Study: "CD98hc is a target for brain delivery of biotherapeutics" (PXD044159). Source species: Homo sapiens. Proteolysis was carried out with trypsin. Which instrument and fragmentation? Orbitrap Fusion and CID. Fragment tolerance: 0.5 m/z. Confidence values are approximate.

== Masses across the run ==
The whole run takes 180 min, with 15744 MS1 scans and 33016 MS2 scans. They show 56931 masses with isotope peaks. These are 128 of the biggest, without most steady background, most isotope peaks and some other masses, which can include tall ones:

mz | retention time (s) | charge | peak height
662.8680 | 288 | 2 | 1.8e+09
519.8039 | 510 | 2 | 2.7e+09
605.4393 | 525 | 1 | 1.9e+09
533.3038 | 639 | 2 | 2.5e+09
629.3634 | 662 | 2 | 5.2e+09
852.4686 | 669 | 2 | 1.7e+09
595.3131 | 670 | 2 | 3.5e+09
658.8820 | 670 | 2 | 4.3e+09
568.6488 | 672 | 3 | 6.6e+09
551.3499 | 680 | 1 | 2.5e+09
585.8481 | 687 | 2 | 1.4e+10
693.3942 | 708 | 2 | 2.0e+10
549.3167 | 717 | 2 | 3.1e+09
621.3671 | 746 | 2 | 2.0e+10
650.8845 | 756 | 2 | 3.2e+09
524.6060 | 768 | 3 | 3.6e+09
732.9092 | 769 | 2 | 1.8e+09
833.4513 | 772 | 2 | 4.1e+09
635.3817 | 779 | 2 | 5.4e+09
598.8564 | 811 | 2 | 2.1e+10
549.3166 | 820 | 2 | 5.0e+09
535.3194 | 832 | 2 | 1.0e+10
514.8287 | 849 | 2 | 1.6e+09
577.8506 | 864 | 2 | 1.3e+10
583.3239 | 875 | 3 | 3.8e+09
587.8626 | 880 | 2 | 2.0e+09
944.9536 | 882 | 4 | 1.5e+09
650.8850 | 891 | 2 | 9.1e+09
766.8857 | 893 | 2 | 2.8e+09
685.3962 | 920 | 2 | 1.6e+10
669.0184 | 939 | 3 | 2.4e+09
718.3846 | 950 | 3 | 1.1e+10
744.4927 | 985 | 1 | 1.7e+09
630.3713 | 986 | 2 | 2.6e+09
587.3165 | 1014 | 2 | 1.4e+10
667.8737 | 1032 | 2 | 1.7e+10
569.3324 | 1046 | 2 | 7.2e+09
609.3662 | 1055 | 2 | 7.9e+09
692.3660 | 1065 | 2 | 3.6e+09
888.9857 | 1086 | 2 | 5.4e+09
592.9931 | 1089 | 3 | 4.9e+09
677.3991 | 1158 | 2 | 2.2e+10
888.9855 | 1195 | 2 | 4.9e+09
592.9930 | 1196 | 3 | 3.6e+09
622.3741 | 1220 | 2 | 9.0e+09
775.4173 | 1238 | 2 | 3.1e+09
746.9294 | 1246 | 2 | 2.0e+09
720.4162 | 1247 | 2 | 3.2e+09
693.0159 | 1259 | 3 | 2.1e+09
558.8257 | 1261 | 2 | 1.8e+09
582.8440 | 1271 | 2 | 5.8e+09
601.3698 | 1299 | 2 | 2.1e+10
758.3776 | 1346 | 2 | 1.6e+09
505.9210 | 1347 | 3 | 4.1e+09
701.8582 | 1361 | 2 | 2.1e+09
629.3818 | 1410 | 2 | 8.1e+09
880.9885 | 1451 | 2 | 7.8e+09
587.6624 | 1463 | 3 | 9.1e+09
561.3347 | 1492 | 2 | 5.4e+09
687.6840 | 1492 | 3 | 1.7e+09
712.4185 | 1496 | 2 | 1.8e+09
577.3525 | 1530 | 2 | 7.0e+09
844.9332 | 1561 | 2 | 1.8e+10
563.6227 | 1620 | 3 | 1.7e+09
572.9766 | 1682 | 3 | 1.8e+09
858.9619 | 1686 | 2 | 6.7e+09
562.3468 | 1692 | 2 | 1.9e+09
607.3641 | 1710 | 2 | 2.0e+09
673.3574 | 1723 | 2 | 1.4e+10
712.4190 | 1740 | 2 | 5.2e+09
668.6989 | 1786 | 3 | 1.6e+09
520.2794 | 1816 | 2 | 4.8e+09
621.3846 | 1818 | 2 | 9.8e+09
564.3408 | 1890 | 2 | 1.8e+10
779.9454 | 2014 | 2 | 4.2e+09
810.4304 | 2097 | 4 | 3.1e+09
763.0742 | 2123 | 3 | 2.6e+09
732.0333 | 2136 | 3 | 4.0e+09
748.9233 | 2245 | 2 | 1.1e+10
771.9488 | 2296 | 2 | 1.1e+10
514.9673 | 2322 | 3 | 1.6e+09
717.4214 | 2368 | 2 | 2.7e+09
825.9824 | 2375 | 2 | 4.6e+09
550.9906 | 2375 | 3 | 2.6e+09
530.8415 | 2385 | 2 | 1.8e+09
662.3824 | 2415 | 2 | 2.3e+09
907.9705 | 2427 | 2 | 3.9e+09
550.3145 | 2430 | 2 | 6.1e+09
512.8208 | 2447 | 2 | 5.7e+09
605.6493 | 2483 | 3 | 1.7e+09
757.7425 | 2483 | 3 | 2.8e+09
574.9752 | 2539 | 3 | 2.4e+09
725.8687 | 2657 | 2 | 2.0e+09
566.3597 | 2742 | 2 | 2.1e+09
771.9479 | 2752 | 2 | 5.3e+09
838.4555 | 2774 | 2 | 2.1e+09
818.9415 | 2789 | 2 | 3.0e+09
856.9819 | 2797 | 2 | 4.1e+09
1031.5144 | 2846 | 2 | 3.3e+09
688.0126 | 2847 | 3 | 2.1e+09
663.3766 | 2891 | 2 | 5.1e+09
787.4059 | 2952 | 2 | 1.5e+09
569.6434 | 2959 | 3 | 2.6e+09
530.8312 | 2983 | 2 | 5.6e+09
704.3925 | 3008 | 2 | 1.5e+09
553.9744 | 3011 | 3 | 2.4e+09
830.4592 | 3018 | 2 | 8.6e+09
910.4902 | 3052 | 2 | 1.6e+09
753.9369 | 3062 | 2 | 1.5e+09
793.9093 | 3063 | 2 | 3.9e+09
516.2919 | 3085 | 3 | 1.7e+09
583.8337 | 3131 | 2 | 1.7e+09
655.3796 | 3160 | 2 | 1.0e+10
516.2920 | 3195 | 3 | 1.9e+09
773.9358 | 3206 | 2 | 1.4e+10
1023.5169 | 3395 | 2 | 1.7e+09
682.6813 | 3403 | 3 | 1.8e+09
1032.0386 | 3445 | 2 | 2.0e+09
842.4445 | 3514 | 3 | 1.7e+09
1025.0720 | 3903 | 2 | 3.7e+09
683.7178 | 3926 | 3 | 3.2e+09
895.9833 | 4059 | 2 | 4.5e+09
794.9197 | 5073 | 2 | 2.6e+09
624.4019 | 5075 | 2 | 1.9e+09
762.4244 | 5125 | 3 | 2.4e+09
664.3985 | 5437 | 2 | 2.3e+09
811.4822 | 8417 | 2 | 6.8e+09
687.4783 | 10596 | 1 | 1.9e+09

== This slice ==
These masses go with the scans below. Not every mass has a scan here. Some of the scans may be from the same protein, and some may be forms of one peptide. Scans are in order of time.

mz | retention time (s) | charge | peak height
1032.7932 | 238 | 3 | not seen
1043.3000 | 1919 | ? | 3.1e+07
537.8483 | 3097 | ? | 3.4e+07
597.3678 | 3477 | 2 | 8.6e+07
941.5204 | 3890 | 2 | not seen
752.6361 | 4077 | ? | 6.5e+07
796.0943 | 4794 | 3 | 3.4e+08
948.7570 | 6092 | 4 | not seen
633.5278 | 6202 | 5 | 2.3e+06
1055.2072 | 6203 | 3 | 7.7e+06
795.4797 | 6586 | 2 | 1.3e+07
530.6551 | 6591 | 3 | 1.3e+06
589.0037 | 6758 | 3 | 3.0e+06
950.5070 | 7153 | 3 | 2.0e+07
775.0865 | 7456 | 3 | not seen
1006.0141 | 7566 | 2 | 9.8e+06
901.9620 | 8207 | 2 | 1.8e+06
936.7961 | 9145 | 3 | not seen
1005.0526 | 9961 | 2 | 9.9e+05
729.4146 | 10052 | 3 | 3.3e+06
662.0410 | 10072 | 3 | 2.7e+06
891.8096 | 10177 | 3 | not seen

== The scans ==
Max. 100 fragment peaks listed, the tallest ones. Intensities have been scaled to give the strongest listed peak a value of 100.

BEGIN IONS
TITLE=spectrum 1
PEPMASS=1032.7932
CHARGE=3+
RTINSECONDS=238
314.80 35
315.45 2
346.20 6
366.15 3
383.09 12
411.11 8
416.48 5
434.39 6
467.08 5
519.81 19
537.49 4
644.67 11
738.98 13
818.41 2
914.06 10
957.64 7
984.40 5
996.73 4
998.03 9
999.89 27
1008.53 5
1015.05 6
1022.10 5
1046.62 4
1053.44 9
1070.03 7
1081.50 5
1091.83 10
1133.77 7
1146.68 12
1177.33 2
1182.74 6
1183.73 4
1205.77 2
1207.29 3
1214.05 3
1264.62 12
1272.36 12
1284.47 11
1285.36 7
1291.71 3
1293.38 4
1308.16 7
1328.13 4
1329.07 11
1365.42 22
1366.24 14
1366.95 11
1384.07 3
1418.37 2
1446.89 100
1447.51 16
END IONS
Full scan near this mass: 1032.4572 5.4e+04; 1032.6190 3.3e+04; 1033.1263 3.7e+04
Match: no confident match

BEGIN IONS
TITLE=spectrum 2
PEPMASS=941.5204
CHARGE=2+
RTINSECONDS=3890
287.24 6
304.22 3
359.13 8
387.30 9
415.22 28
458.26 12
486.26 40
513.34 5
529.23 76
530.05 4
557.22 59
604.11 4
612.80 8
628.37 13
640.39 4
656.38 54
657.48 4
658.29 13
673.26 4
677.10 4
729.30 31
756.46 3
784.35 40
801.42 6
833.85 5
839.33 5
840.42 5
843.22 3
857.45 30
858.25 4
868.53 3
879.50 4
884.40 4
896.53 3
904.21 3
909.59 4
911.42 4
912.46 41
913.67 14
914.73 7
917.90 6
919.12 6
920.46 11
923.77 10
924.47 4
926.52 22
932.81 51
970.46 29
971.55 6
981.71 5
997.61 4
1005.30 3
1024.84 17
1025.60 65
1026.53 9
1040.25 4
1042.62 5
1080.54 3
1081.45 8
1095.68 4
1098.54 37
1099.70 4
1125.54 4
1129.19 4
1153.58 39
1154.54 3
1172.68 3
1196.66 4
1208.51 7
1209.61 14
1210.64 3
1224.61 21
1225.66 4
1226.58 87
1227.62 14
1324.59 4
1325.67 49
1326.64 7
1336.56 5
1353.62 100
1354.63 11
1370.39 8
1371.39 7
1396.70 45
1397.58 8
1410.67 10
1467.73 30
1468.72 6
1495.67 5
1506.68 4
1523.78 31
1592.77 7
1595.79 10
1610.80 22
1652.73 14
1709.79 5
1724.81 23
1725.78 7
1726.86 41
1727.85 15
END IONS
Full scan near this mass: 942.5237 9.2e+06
Match: [TMT6plex]-GQAAVQQLQAEGLSPR
Estimated probability: 0.99
Protein: Carbonyl reductase [NADPH] 1 (CBR1, P16152) (or a close relative)
Assignments: y3 = 359.13, y5 = 529.23, y6 = 658.29, y7 = 729.30, y8 = 857.45, y9 = 970.46, y10 = 1098.54, y11 = 1226.58, y12 = 1325.67, y13 = 1396.70, y14 = 1467.73, y15 = 1595.79, b1 = 287.24, b2 = 415.22, b3 = 486.26, b4 = 557.22, b5 = 656.38, b6 = 784.35, b7 = 912.46, b8 = 1025.60, b9 = 1153.58, b10 = 1224.61, b11 = 1353.62, b12 = 1410.67, b13 = 1523.78, b14 = 1610.80, y8-H2O = 839.33, y8-NH3 = 840.42, y10-H2O = 1080.54, y10-NH3 = 1081.45, y11-H2O = 1208.51, y11-NH3 = 1209.61, b11-NH3 = 1336.56, b13-NH3 = 1506.68, b14-H2O = 1592.77, a2 = 387.30, a3 = 458.26, a5 = 628.37, a6 = 756.46, a7 = 884.40, a8 = 997.61, a10 = 1196.66, precursor-H2O++ = 932.81, y5 isotope = 530.05, b5 isotope = 657.48, y9 isotope = 971.55, b8 isotope = 1026.53, y10 isotope = 1099.70, b9 isotope = 1154.54, y11-NH3 isotope = 1210.64, b10 isotope = 1225.66, y11 isotope = 1227.62, y12 isotope = 1326.64, b11 isotope = 1354.63, y13 isotope = 1397.58, y14 isotope = 1468.72

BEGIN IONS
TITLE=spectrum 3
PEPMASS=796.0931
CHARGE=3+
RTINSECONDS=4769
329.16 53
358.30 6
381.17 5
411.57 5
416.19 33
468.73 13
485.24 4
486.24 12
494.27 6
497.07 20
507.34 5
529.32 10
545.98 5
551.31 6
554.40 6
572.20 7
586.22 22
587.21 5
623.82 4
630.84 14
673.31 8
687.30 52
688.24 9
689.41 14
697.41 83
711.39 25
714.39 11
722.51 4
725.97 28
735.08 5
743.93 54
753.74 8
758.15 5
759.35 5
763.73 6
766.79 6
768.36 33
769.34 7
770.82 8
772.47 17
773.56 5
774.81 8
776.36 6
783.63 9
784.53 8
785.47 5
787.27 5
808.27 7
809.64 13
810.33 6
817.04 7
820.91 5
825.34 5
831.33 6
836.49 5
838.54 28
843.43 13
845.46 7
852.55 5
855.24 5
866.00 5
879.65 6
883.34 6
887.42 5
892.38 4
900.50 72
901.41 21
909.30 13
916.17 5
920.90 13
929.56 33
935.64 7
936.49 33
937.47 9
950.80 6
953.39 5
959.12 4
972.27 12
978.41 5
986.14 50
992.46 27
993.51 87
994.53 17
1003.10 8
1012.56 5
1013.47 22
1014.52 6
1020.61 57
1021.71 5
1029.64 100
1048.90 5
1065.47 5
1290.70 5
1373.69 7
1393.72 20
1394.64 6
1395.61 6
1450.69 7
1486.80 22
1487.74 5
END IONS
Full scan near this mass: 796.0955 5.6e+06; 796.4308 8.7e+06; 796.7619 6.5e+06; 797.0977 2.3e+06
Match: no confident match

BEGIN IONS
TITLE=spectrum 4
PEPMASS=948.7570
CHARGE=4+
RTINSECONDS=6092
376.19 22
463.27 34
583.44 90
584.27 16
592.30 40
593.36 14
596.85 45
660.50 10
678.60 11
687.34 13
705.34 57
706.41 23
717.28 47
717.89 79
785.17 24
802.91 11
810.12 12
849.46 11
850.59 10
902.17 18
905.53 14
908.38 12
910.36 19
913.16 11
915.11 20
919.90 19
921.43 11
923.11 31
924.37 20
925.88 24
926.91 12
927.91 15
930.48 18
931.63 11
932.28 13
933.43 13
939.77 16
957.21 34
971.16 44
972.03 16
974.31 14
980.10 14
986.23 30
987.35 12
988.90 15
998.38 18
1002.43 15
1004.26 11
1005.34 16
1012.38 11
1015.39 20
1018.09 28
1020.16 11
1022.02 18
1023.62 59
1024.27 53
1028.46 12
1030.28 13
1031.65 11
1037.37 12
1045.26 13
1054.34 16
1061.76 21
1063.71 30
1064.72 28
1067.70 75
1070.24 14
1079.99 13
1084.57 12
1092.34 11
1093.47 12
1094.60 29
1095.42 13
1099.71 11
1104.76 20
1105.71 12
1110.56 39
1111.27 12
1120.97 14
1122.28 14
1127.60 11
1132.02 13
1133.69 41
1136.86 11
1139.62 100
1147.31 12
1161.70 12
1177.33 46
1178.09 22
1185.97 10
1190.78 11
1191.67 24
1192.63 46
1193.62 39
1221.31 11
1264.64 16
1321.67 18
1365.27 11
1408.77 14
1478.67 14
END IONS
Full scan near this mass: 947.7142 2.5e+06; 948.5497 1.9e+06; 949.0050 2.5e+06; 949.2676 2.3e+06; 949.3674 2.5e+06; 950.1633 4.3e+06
Match: [TMT6plex]-TGQEYK[TMT6plex]PGN[Deamidated]PPAEIGQNISSNSSASILESK[TMT6plex]
Estimated probability: 0.75
Competing matches: [TMT6plex]-TGQ[Deamidated]EYK[TMT6plex]PGNPPAEIGQNISSNSSASILESK[TMT6plex], probability 0.10; another sequence or form, probability 0.15
The doubt is over which residue is modified.
Protein: Bifunctional glutamate/proline--tRNA ligase (EPRS1, P07814)
Assignments under the best match: y1 = 376.19, y2 = 463.27, y3 = 592.30, y4 = 705.34, y6 = 905.53, y8 = 1063.71, y16++ = 925.88, b6++ = 583.44, b8++ = 660.50, b9++ = 717.89, b13++ = 915.11, b17++ = 1120.97, b19++ = 1221.31, b21++ = 1321.67, b22++ = 1365.27, b23++ = 1408.77, y4-H2O = 687.34, y10 or b20++ = 1264.64, y3 isotope = 593.36, y4 isotope = 706.41

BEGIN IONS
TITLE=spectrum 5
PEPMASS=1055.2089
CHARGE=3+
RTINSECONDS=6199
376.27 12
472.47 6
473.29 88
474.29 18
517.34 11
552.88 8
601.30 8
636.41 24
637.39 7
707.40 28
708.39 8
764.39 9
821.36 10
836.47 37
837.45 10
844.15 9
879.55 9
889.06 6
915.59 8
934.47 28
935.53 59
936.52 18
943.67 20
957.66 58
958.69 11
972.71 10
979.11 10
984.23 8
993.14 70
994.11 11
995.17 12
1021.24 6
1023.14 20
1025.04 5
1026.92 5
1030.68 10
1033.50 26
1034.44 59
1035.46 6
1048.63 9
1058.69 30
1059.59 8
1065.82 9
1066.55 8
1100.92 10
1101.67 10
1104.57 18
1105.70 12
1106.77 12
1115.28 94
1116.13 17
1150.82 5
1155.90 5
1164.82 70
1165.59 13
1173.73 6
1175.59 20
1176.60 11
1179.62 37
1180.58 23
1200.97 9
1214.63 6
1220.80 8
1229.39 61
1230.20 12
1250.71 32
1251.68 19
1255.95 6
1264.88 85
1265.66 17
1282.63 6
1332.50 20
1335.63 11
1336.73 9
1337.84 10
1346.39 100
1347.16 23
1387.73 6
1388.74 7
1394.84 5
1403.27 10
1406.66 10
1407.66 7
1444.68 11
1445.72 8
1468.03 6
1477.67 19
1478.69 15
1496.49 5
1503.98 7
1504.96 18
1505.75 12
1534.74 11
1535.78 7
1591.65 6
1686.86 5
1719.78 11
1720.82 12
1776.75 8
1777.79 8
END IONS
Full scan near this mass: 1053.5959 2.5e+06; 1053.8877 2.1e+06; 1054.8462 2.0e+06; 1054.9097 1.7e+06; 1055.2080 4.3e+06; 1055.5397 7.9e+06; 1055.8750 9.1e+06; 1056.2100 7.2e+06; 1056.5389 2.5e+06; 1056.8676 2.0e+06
Match: [TMT6plex]-EGGQYGLVAAC[Carbamidomethyl]AAGGQGHAMIVEAYPK[TMT6plex]
Estimated probability: 0.99
Protein: Trifunctional enzyme subunit beta, mitochondrial (HADHB, P55084)
Assignments: y1 = 376.27, y2 = 473.29, y3 = 636.41, y4 = 707.40, y5 = 836.47, y6 = 935.53, y7 = 1048.63, y8 = 1179.62, y9 = 1250.71, y10 = 1387.73, y11 = 1444.68, y14 = 1686.86, y14++ = 844.15, y15++ = 879.55, y17++ = 995.17, y18++ = 1030.68, y22++ = 1200.97, y23++ = 1282.63, y26++ = 1403.27, b4 = 601.30, b5 = 764.39, b6 = 821.36, b7 = 934.47, b8 = 1033.50, b9 = 1104.57, b10 = 1175.59, b11 = 1335.63, b12 = 1406.66, b13 = 1477.67, b14 = 1534.74, b15 = 1591.65, b16 = 1719.78, b17 = 1776.75, b17++ = 889.06, b18++ = 957.66, b19++ = 993.14, b20++ = 1058.69, b21++ = 1115.28, b22++ = 1164.82, b23++ = 1229.39, b24++ = 1264.88, b12-H2O = 1388.74, y24++ or b25++ = 1346.39, y2 isotope = 474.29, y3 isotope = 637.39, y4 isotope = 708.39, y5 isotope = 837.45, y6 isotope = 936.52, b9 isotope = 1105.70, b10 isotope = 1176.60, y8 isotope = 1180.58, y9 isotope = 1251.68, b11 isotope = 1336.73, b12 isotope = 1407.66, y11 isotope = 1445.72, b13 isotope = 1478.69, b14 isotope = 1535.78, b16 isotope = 1720.82, b17 isotope = 1777.79

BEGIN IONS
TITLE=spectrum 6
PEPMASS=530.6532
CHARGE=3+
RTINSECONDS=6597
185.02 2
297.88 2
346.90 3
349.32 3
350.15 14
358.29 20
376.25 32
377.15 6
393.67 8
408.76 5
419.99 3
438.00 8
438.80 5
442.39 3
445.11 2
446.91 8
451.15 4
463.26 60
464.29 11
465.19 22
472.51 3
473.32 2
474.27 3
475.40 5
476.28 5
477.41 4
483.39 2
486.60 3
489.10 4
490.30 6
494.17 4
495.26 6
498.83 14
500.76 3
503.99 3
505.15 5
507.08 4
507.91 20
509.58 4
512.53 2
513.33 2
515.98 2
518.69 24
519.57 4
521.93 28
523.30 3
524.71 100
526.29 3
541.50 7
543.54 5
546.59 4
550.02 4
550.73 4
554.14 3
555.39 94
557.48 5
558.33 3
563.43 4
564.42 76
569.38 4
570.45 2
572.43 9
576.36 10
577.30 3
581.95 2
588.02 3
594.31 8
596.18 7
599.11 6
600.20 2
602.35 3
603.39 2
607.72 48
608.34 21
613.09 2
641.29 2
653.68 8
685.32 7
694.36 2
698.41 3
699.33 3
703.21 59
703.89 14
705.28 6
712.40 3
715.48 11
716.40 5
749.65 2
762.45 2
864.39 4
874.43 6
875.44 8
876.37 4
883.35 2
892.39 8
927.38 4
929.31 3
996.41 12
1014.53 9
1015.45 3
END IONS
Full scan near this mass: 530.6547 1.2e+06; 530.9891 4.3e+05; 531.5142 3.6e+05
Match: [TMT6plex]-LLLENDSLSK[TMT6plex]
Estimated probability: 0.98
Protein: Uveal autoantigen with coiled-coil domains and ankyrin repeats (UACA, Q9BZF9)
Assignments: y1 = 376.25, y2 = 463.26, y3 = 576.36, y6 = 892.39, y6++ = 446.91, b3 = 569.38, b4 = 698.41, b7 = 1014.53, b7++ = 507.91, b8++ = 564.42, b9++ = 607.72, y1-H2O = 358.29, b7-H2O++ = 498.83, b8-H2O++ = 555.39, precursor-H2O+++ = 524.71, y1 isotope = 377.15, y3 isotope = 577.30, b7 isotope = 1015.45

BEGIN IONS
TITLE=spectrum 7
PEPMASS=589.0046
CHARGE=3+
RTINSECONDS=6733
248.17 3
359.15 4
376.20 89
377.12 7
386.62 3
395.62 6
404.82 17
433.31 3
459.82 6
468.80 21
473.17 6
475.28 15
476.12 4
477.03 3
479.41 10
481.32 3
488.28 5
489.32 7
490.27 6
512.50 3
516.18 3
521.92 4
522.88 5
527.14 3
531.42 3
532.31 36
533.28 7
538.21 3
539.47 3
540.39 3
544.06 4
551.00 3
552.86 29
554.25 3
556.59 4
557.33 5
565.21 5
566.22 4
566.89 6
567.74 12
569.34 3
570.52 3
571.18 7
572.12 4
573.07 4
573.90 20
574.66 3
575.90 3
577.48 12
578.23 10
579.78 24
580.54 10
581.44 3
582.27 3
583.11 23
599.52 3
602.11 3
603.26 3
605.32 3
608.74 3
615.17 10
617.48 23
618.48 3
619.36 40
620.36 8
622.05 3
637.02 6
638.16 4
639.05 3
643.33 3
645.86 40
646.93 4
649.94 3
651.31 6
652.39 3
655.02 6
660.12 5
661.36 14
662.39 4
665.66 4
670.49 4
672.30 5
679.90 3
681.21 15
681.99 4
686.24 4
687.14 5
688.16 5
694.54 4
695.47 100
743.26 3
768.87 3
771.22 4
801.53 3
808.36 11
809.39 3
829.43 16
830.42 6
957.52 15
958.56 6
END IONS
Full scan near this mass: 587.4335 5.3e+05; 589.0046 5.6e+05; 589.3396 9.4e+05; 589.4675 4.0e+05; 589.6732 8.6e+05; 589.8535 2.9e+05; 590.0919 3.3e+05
Match: [TMT6plex]-ELFPIQM[Oxidation]EGVK[TMT6plex]
Estimated probability: 0.99
Protein: Mitochondrial import receptor subunit TOM40 homolog (TOMM40, O96008)
Assignments: y1 = 376.20, y2 = 475.28, y3 = 532.31, y4 = 661.36, y5 = 808.36, y5++ = 404.82, y6++ = 468.80, y8++ = 573.90, b3 = 619.36, b5 = 829.43, b6 = 957.52, b6++ = 479.41, b7++ = 552.86, b8++ = 617.48, b9++ = 645.86, b10++ = 695.47, precursor-H2O+++ = 583.11, y1 isotope = 377.12, y2 isotope = 476.12, y3 isotope = 533.28, b3 isotope = 620.36, y4 isotope = 662.39, y5 isotope = 809.39, b5 isotope = 830.42, b6 isotope = 958.56

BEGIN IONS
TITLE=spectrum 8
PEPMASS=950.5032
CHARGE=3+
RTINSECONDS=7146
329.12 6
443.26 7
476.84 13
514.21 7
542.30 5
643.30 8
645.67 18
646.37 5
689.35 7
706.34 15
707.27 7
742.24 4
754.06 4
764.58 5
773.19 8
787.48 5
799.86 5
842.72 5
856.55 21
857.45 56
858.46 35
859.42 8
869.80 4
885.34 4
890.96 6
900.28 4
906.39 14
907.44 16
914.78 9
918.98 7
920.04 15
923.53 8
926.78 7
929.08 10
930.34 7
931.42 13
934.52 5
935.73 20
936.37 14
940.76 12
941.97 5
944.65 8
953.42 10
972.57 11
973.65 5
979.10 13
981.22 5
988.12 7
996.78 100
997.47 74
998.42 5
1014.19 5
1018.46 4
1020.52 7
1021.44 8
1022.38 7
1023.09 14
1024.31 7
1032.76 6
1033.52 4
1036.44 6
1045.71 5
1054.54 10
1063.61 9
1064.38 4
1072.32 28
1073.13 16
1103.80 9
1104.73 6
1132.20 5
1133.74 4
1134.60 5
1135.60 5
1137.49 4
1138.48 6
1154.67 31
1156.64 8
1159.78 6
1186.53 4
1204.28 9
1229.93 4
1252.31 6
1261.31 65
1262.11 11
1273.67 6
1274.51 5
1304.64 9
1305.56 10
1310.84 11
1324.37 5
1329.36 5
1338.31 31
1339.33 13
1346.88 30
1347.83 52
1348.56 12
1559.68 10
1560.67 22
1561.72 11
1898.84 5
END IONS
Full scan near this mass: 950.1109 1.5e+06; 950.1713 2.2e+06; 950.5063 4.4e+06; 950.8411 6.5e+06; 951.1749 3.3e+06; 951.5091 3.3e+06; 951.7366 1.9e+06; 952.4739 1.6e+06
Match: unknown

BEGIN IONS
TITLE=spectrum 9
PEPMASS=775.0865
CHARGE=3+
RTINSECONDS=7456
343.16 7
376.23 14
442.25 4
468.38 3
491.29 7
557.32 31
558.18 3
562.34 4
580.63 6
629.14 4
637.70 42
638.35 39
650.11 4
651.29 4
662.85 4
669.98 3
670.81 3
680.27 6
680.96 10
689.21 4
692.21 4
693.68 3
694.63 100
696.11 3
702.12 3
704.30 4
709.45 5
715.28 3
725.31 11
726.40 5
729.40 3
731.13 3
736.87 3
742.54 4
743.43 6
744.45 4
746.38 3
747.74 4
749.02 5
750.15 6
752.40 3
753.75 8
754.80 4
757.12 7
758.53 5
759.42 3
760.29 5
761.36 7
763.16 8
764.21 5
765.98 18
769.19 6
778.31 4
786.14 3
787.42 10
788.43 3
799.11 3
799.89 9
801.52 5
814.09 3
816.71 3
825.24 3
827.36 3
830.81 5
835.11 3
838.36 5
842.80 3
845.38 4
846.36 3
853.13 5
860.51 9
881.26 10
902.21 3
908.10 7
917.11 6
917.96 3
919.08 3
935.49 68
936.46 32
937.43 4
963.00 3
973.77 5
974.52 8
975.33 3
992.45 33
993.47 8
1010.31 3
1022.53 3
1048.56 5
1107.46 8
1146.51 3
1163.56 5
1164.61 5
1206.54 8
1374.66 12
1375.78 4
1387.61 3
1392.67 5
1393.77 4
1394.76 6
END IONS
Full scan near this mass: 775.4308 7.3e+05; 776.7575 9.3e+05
Match: [TMT6plex]-GQ[Deamidated]YISPFHDIPIYADK[TMT6plex]
Estimated probability: 0.15
Competing matches: [TMT6plex]-GQYISPFHDIPIYADK[TMT6plex] at M+1, probability 0.15; another sequence or form, probability 0.70
The 1 Da shift has two readings: isotope or deamidation.
Protein: Inorganic pyrophosphatase (PPA1, Q15181), if the peptide is right
Assignments under the best match: y1 = 376.23, y2 = 491.29, y3 = 562.34, y4 = 725.31, y5 = 838.36, y6 = 935.49, y7 = 1048.56, y8 = 1163.56, b4 = 692.21, b9++ = 638.35, b10++ = 694.63, b12++ = 799.89, b13++ = 881.26, b15++ = 974.52, y4 isotope = 726.40, y6 isotope = 936.46

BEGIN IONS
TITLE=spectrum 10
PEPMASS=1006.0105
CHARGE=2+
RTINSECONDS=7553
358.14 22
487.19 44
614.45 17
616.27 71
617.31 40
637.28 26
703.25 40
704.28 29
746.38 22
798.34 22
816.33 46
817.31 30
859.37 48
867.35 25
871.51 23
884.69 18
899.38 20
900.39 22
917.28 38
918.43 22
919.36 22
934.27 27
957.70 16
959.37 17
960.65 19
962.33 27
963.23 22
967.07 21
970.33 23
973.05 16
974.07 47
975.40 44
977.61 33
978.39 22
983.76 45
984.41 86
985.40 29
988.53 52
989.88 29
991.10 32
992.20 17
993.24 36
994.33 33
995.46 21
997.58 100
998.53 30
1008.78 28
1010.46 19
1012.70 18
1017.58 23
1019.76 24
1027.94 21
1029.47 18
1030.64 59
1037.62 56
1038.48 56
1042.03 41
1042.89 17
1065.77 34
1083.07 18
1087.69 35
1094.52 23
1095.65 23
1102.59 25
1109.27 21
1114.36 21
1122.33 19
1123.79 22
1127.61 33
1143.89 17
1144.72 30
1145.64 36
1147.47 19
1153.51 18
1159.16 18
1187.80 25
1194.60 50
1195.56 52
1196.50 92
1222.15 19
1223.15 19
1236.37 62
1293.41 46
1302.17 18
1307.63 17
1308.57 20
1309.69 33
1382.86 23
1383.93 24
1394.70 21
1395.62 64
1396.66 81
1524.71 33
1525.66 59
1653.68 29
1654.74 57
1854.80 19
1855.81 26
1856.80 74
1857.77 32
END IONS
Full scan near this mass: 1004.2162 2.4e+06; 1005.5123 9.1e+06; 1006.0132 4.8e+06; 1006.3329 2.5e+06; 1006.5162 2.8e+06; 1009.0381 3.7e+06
Match: [TMT6plex]-QEESITVQTMMN[Deamidated]TLR
Estimated probability: 0.60
Competing matches: [TMT6plex]-QEESITVQ[Deamidated]TMMNTLR, probability 0.10; another sequence or form, probability 0.30
The doubt is over which residue is modified.
Protein: Secernin-1 (SCRN1, Q12765), if the peptide is right
Assignments under the best match: y7 = 867.35, y9 = 1094.52, y10 = 1195.56, y11 = 1308.57, y12 = 1395.62, y13 = 1524.71, y14 = 1653.68, b1 = 358.14, b2 = 487.19, b3 = 616.27, b4 = 703.25, b5 = 816.33, b6 = 917.28, b5-H2O = 798.34, b6-H2O = 899.38, b6-NH3 = 900.39, b5 isotope = 817.31, b6 isotope = 918.43

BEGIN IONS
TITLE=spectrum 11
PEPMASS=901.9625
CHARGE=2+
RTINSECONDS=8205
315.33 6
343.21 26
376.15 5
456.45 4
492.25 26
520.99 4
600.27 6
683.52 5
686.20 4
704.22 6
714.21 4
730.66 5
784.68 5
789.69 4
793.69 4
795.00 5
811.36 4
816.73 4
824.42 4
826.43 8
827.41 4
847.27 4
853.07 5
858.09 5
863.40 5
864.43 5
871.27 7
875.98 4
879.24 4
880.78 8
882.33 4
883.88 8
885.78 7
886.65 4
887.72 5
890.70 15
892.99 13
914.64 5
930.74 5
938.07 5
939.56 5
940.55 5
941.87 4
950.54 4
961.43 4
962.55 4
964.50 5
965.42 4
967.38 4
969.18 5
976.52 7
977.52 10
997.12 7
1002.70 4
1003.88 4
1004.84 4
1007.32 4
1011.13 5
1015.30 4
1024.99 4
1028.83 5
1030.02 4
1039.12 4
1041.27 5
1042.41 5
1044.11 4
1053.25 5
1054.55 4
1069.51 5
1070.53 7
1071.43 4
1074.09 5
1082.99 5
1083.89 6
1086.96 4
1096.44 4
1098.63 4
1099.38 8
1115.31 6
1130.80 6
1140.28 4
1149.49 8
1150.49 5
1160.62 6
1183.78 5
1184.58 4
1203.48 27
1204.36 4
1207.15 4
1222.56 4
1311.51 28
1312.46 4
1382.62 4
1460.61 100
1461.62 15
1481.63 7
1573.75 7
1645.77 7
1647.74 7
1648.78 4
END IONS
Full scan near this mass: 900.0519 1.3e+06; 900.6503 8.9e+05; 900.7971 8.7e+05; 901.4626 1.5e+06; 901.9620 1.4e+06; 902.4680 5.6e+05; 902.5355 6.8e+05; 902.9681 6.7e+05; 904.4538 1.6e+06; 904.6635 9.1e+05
Match: [TMT6plex]-LPC[Carbamidomethyl]PELC[Carbamidomethyl]PDAVFR
Estimated probability: 0.99
Protein: Tyrosine-protein kinase Fes/Fps (FES, P07332)
Assignments: y4 = 492.25, y6 = 704.22, y8 = 977.52, y10 = 1203.48, y12 = 1460.61, b1 = 343.21, b3 = 600.27, b5 = 826.43, b6 = 939.56, b7 = 1099.38, b9 = 1311.51, b10 = 1382.62, b11 = 1481.63, y6-H2O = 686.20, y7-NH3 = 847.27, precursor-H2O++ = 892.99, b5 isotope = 827.41, y10 isotope = 1204.36, b9 isotope = 1312.46, y12 isotope = 1461.62

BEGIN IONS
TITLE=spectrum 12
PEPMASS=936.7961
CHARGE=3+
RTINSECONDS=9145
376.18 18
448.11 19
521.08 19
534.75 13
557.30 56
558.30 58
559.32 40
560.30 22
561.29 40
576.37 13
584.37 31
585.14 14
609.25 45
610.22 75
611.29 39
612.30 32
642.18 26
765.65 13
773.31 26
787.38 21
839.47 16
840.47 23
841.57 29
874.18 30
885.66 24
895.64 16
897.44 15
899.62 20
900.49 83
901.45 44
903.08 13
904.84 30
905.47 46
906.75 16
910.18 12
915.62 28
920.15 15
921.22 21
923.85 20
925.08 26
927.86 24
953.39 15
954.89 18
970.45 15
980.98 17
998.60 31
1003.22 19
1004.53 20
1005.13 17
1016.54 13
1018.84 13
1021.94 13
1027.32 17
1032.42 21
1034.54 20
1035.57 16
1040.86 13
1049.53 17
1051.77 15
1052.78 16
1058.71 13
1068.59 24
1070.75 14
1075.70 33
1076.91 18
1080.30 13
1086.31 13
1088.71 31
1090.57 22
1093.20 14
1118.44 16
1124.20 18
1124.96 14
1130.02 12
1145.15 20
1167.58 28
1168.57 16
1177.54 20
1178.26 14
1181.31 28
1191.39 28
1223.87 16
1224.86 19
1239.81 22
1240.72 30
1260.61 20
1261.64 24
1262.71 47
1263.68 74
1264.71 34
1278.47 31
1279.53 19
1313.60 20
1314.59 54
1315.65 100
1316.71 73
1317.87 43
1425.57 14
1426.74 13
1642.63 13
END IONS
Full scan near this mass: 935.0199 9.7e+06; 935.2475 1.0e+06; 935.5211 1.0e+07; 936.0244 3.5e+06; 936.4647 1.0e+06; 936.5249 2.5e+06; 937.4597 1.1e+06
Match: [TMT6plex]-FLAPELPAVSEFSTSETMGHSADR
Estimated probability: 0.99
Protein: Trifunctional enzyme subunit beta, mitochondrial (HADHB, P55084)
Assignments: y4 = 448.11, y6 = 642.18, y7 = 773.31, y8 = 874.18, y10 = 1090.57, y11 = 1191.39, y12 = 1278.47, y13 = 1425.57, y17++ = 906.75, y18++ = 954.89, b3 = 561.29, b5 = 787.38, b6 = 900.49, b8 = 1068.59, b9 = 1167.58, b17++ = 1018.84, b20++ = 1181.31, b21++ = 1224.86, b6 isotope = 901.45, b9 isotope = 1168.57, y12 isotope = 1279.53, y13 isotope = 1426.74

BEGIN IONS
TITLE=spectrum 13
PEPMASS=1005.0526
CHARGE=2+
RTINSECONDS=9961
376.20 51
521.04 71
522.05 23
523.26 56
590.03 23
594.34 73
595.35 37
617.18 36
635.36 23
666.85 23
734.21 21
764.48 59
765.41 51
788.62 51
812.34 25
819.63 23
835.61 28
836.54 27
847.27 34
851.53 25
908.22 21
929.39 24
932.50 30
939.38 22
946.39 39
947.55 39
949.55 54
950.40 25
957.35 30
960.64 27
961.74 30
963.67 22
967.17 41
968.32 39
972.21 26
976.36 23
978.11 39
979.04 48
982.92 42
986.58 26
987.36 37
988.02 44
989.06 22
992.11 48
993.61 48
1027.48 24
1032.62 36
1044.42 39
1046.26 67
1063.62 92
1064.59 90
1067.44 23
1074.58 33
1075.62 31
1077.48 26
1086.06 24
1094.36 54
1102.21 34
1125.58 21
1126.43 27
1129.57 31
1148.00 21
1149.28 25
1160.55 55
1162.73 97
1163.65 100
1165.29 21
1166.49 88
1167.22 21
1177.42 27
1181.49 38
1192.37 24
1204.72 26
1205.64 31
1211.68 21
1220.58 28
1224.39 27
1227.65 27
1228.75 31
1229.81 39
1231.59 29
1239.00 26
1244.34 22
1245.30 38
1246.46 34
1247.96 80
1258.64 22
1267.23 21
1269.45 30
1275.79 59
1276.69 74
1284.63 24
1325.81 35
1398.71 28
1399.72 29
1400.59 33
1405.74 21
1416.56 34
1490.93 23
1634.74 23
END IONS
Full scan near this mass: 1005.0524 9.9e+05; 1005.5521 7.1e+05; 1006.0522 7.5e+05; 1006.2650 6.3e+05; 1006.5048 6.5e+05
Match: EYGGLDVLVNNAGIAFK[TMT6plex]
Estimated probability: 0.99
Protein: Carbonyl reductase [NADPH] 1 (CBR1, P16152)
Assignments: y1 = 376.20, y2 = 523.26, y3 = 594.34, y5 = 764.48, y6 = 835.61, y7 = 949.55, y8 = 1063.62, y9 = 1162.73, y10 = 1275.79, b6 = 635.36, b7 = 734.21, b9 = 946.39, b12-H2O = 1227.65, b13-H2O = 1284.63, b14-NH3 = 1398.71, y3 isotope = 595.35, y7 isotope = 950.40, b14-NH3 isotope = 1399.72

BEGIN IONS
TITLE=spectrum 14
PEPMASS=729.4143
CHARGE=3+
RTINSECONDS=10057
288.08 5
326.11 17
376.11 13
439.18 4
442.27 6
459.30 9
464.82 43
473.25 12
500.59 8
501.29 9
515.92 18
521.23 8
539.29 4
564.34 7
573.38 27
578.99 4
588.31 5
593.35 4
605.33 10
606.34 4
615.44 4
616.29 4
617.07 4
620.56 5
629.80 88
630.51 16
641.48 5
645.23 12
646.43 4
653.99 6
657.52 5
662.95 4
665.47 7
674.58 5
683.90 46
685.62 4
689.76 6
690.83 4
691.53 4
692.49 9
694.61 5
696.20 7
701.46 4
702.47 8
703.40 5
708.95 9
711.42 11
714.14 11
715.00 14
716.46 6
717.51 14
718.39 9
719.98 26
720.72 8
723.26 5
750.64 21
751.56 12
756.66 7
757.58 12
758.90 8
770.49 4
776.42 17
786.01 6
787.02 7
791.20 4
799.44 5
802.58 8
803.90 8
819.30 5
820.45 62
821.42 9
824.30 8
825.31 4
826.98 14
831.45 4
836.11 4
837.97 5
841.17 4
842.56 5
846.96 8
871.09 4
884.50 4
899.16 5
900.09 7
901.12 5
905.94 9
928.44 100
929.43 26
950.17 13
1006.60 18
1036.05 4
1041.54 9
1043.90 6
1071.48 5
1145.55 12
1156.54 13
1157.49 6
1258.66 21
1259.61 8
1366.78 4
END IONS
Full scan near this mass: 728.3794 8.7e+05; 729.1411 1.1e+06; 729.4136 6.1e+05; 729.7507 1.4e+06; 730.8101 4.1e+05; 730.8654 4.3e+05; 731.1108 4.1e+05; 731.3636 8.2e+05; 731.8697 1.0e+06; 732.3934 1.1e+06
Match: [TMT6plex]-LVYSQPLDLPESVEVIR
Estimated probability: 0.99
Protein: DmX-like protein 2 (DMXL2, Q8TDJ6)
Assignments: y2 = 288.08, y5 = 615.44, y6 = 702.47, y7 = 831.45, y8 = 928.44, y8++ = 464.82, y9 = 1041.54, y9++ = 521.23, y10 = 1156.54, y12 = 1366.78, y12++ = 683.90, b2 = 442.27, b3 = 605.33, b4 = 692.49, b5 = 820.45, b6++ = 459.30, b7++ = 515.92, b8 = 1145.55, b8++ = 573.38, b9 = 1258.66, b9++ = 629.80, b15++ = 950.17, b16++ = 1006.60, b13-H2O++ = 826.98, b3 isotope = 606.34, b5 isotope = 821.42, y8 isotope = 929.43, y10 isotope = 1157.49, b9 isotope = 1259.61

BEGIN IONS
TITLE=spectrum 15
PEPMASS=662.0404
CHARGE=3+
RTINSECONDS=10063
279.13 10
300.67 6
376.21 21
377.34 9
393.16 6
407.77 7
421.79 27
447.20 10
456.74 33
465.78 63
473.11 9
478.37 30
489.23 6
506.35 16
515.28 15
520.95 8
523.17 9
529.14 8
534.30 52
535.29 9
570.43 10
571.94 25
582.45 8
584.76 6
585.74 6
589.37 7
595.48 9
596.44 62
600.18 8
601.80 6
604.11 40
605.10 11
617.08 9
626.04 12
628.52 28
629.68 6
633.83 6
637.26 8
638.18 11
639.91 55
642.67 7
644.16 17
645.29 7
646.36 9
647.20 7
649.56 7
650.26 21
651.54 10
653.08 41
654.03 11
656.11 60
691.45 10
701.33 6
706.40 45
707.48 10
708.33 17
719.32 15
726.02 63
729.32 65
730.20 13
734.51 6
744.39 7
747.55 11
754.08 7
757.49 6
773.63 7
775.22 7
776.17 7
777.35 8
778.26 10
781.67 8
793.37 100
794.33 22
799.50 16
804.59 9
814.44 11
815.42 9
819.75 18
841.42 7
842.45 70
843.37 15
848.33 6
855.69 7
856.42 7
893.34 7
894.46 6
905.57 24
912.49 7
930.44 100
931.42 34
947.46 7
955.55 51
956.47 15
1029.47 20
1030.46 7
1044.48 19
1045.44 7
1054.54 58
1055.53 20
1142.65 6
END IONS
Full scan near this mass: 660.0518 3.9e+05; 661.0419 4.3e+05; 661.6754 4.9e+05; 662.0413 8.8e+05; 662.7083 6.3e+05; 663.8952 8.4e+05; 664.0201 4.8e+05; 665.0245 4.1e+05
Match: [TMT6plex]-AEVAELLVHSGDFLVR
Estimated probability: 0.99
Protein: Tyrosine-protein kinase Fes/Fps (FES, P07332)
Assignments: y4 = 534.30, y6 = 706.40, y7 = 793.37, y8 = 930.44, y8++ = 465.78, y9 = 1029.47, y9++ = 515.28, y10 = 1142.65, y10++ = 571.94, y11++ = 628.52, b5 = 729.32, b7 = 955.55, b8 = 1054.54, b9++ = 596.44, b10++ = 639.91, b12++ = 726.02, b13++ = 799.50, b15++ = 905.57, a5 = 701.33, a6 = 814.44, b6 or y15++ = 842.45, precursor-H2O+++ = 656.11, y4 isotope = 535.29, y6 isotope = 707.48, b5 isotope = 730.20, y7 isotope = 794.33, y8 isotope = 931.42, b7 isotope = 956.47, y9 isotope = 1030.46, b8 isotope = 1055.53

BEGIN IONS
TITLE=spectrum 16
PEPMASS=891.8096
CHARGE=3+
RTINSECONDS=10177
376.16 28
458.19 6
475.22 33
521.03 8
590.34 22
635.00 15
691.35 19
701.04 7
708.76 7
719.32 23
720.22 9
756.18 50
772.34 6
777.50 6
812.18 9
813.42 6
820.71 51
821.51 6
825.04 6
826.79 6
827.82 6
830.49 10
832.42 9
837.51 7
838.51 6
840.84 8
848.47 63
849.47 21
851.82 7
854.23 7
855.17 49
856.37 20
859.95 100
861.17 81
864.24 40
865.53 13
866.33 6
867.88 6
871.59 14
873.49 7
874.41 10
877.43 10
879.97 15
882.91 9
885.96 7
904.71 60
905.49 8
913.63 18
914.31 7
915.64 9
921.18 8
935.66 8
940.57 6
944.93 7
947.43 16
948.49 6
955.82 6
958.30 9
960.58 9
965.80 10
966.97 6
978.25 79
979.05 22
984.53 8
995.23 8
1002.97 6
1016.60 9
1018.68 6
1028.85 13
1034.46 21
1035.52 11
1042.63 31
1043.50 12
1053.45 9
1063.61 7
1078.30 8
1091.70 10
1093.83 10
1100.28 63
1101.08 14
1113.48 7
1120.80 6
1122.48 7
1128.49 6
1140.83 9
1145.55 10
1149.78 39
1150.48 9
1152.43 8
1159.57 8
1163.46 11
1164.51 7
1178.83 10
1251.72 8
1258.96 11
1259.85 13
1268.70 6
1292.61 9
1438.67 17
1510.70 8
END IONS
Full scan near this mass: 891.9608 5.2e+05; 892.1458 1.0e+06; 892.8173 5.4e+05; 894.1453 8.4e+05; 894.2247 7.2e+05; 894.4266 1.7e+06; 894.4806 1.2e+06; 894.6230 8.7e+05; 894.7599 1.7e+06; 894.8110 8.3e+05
Match: [TMT6plex]-FRPFYLSQLEESVEEDVK[TMT6plex]
Estimated probability: 0.99
Protein: Receptor-interacting serine/threonine-protein kinase 1 (RIPK1, Q13546)
Assignments: y1 = 376.16, y2 = 475.22, y3 = 590.34, y4 = 719.32, y5 = 848.47, y6 = 947.43, y7 = 1034.46, y8 = 1163.46, y9 = 1292.61, b4 = 777.50, b6 = 1053.45, b8 = 1268.70, b8++ = 635.00, b9++ = 691.35, b10 = 1510.70, b10++ = 756.18, b11++ = 820.71, b12++ = 864.24, b13++ = 913.63, b14++ = 978.25, b15++ = 1042.63, b16++ = 1100.28, b17++ = 1149.78, y2-NH3 = 458.19, y8-H2O = 1145.55, b7-H2O = 1122.48, y4 isotope = 720.22, y5 isotope = 849.47, y6 isotope = 948.49, y8 isotope = 1164.51

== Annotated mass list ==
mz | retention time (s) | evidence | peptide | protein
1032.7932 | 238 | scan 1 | unassigned | -
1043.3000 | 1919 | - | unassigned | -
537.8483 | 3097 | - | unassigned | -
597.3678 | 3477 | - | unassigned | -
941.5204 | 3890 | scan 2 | [TMT6plex]-GQAAVQQLQAEGLSPR | CBR1 (or a close relative)
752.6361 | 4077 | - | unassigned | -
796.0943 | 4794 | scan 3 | unassigned | -
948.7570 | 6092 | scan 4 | [TMT6plex]-TGQEYK[TMT6plex]PGN[Deamidated]PPAEIGQNISSNSSASILESK[TMT6plex] (site uncertain) | EPRS1
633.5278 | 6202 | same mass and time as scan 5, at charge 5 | [TMT6plex]-EGGQYGLVAAC[Carbamidomethyl]AAGGQGHAMIVEAYPK[TMT6plex] | HADHB
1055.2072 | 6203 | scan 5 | [TMT6plex]-EGGQYGLVAAC[Carbamidomethyl]AAGGQGHAMIVEAYPK[TMT6plex] | HADHB
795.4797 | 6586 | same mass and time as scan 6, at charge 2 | [TMT6plex]-LLLENDSLSK[TMT6plex] | UACA
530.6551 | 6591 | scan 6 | [TMT6plex]-LLLENDSLSK[TMT6plex] | UACA
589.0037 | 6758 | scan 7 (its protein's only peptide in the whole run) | [TMT6plex]-ELFPIQM[Oxidation]EGVK[TMT6plex] | TOMM40 (rests on one peptide)
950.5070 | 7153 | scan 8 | unassigned | -
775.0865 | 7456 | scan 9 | [TMT6plex]-GQ[Deamidated]YISPFHDIPIYADK[TMT6plex] (only a guess) | PPA1, if the peptide is right
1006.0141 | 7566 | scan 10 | [TMT6plex]-QEESITVQTMMN[Deamidated]TLR (uncertain) | SCRN1, if the peptide is right
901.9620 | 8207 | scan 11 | [TMT6plex]-LPC[Carbamidomethyl]PELC[Carbamidomethyl]PDAVFR | FES
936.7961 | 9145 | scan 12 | [TMT6plex]-FLAPELPAVSEFSTSETMGHSADR | HADHB
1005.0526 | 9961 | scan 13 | EYGGLDVLVNNAGIAFK[TMT6plex] | CBR1
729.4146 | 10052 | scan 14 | [TMT6plex]-LVYSQPLDLPESVEVIR | DMXL2
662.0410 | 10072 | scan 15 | [TMT6plex]-AEVAELLVHSGDFLVR | FES
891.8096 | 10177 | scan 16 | [TMT6plex]-FRPFYLSQLEESVEEDVK[TMT6plex] | RIPK1

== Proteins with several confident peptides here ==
- Scans 2 and 13: 2 peptides of Carbonyl reductase [NADPH] 1 (CBR1, P16152). These scans cover residues 43-58 and 80-96 of its 277 residues. 1 of the peptides could also come from a close relative.
- Scans 5 and 12: 2 peptides of Trifunctional enzyme subunit beta, mitochondrial (HADHB, P55084). These scans cover residues 206-229 and 448-474 of its 474 residues.
- Scans 11 and 15: 2 peptides of Tyrosine-protein kinase Fes/Fps (FES, P07332). These scans cover residues 468-483 and 779-791 of its 822 residues.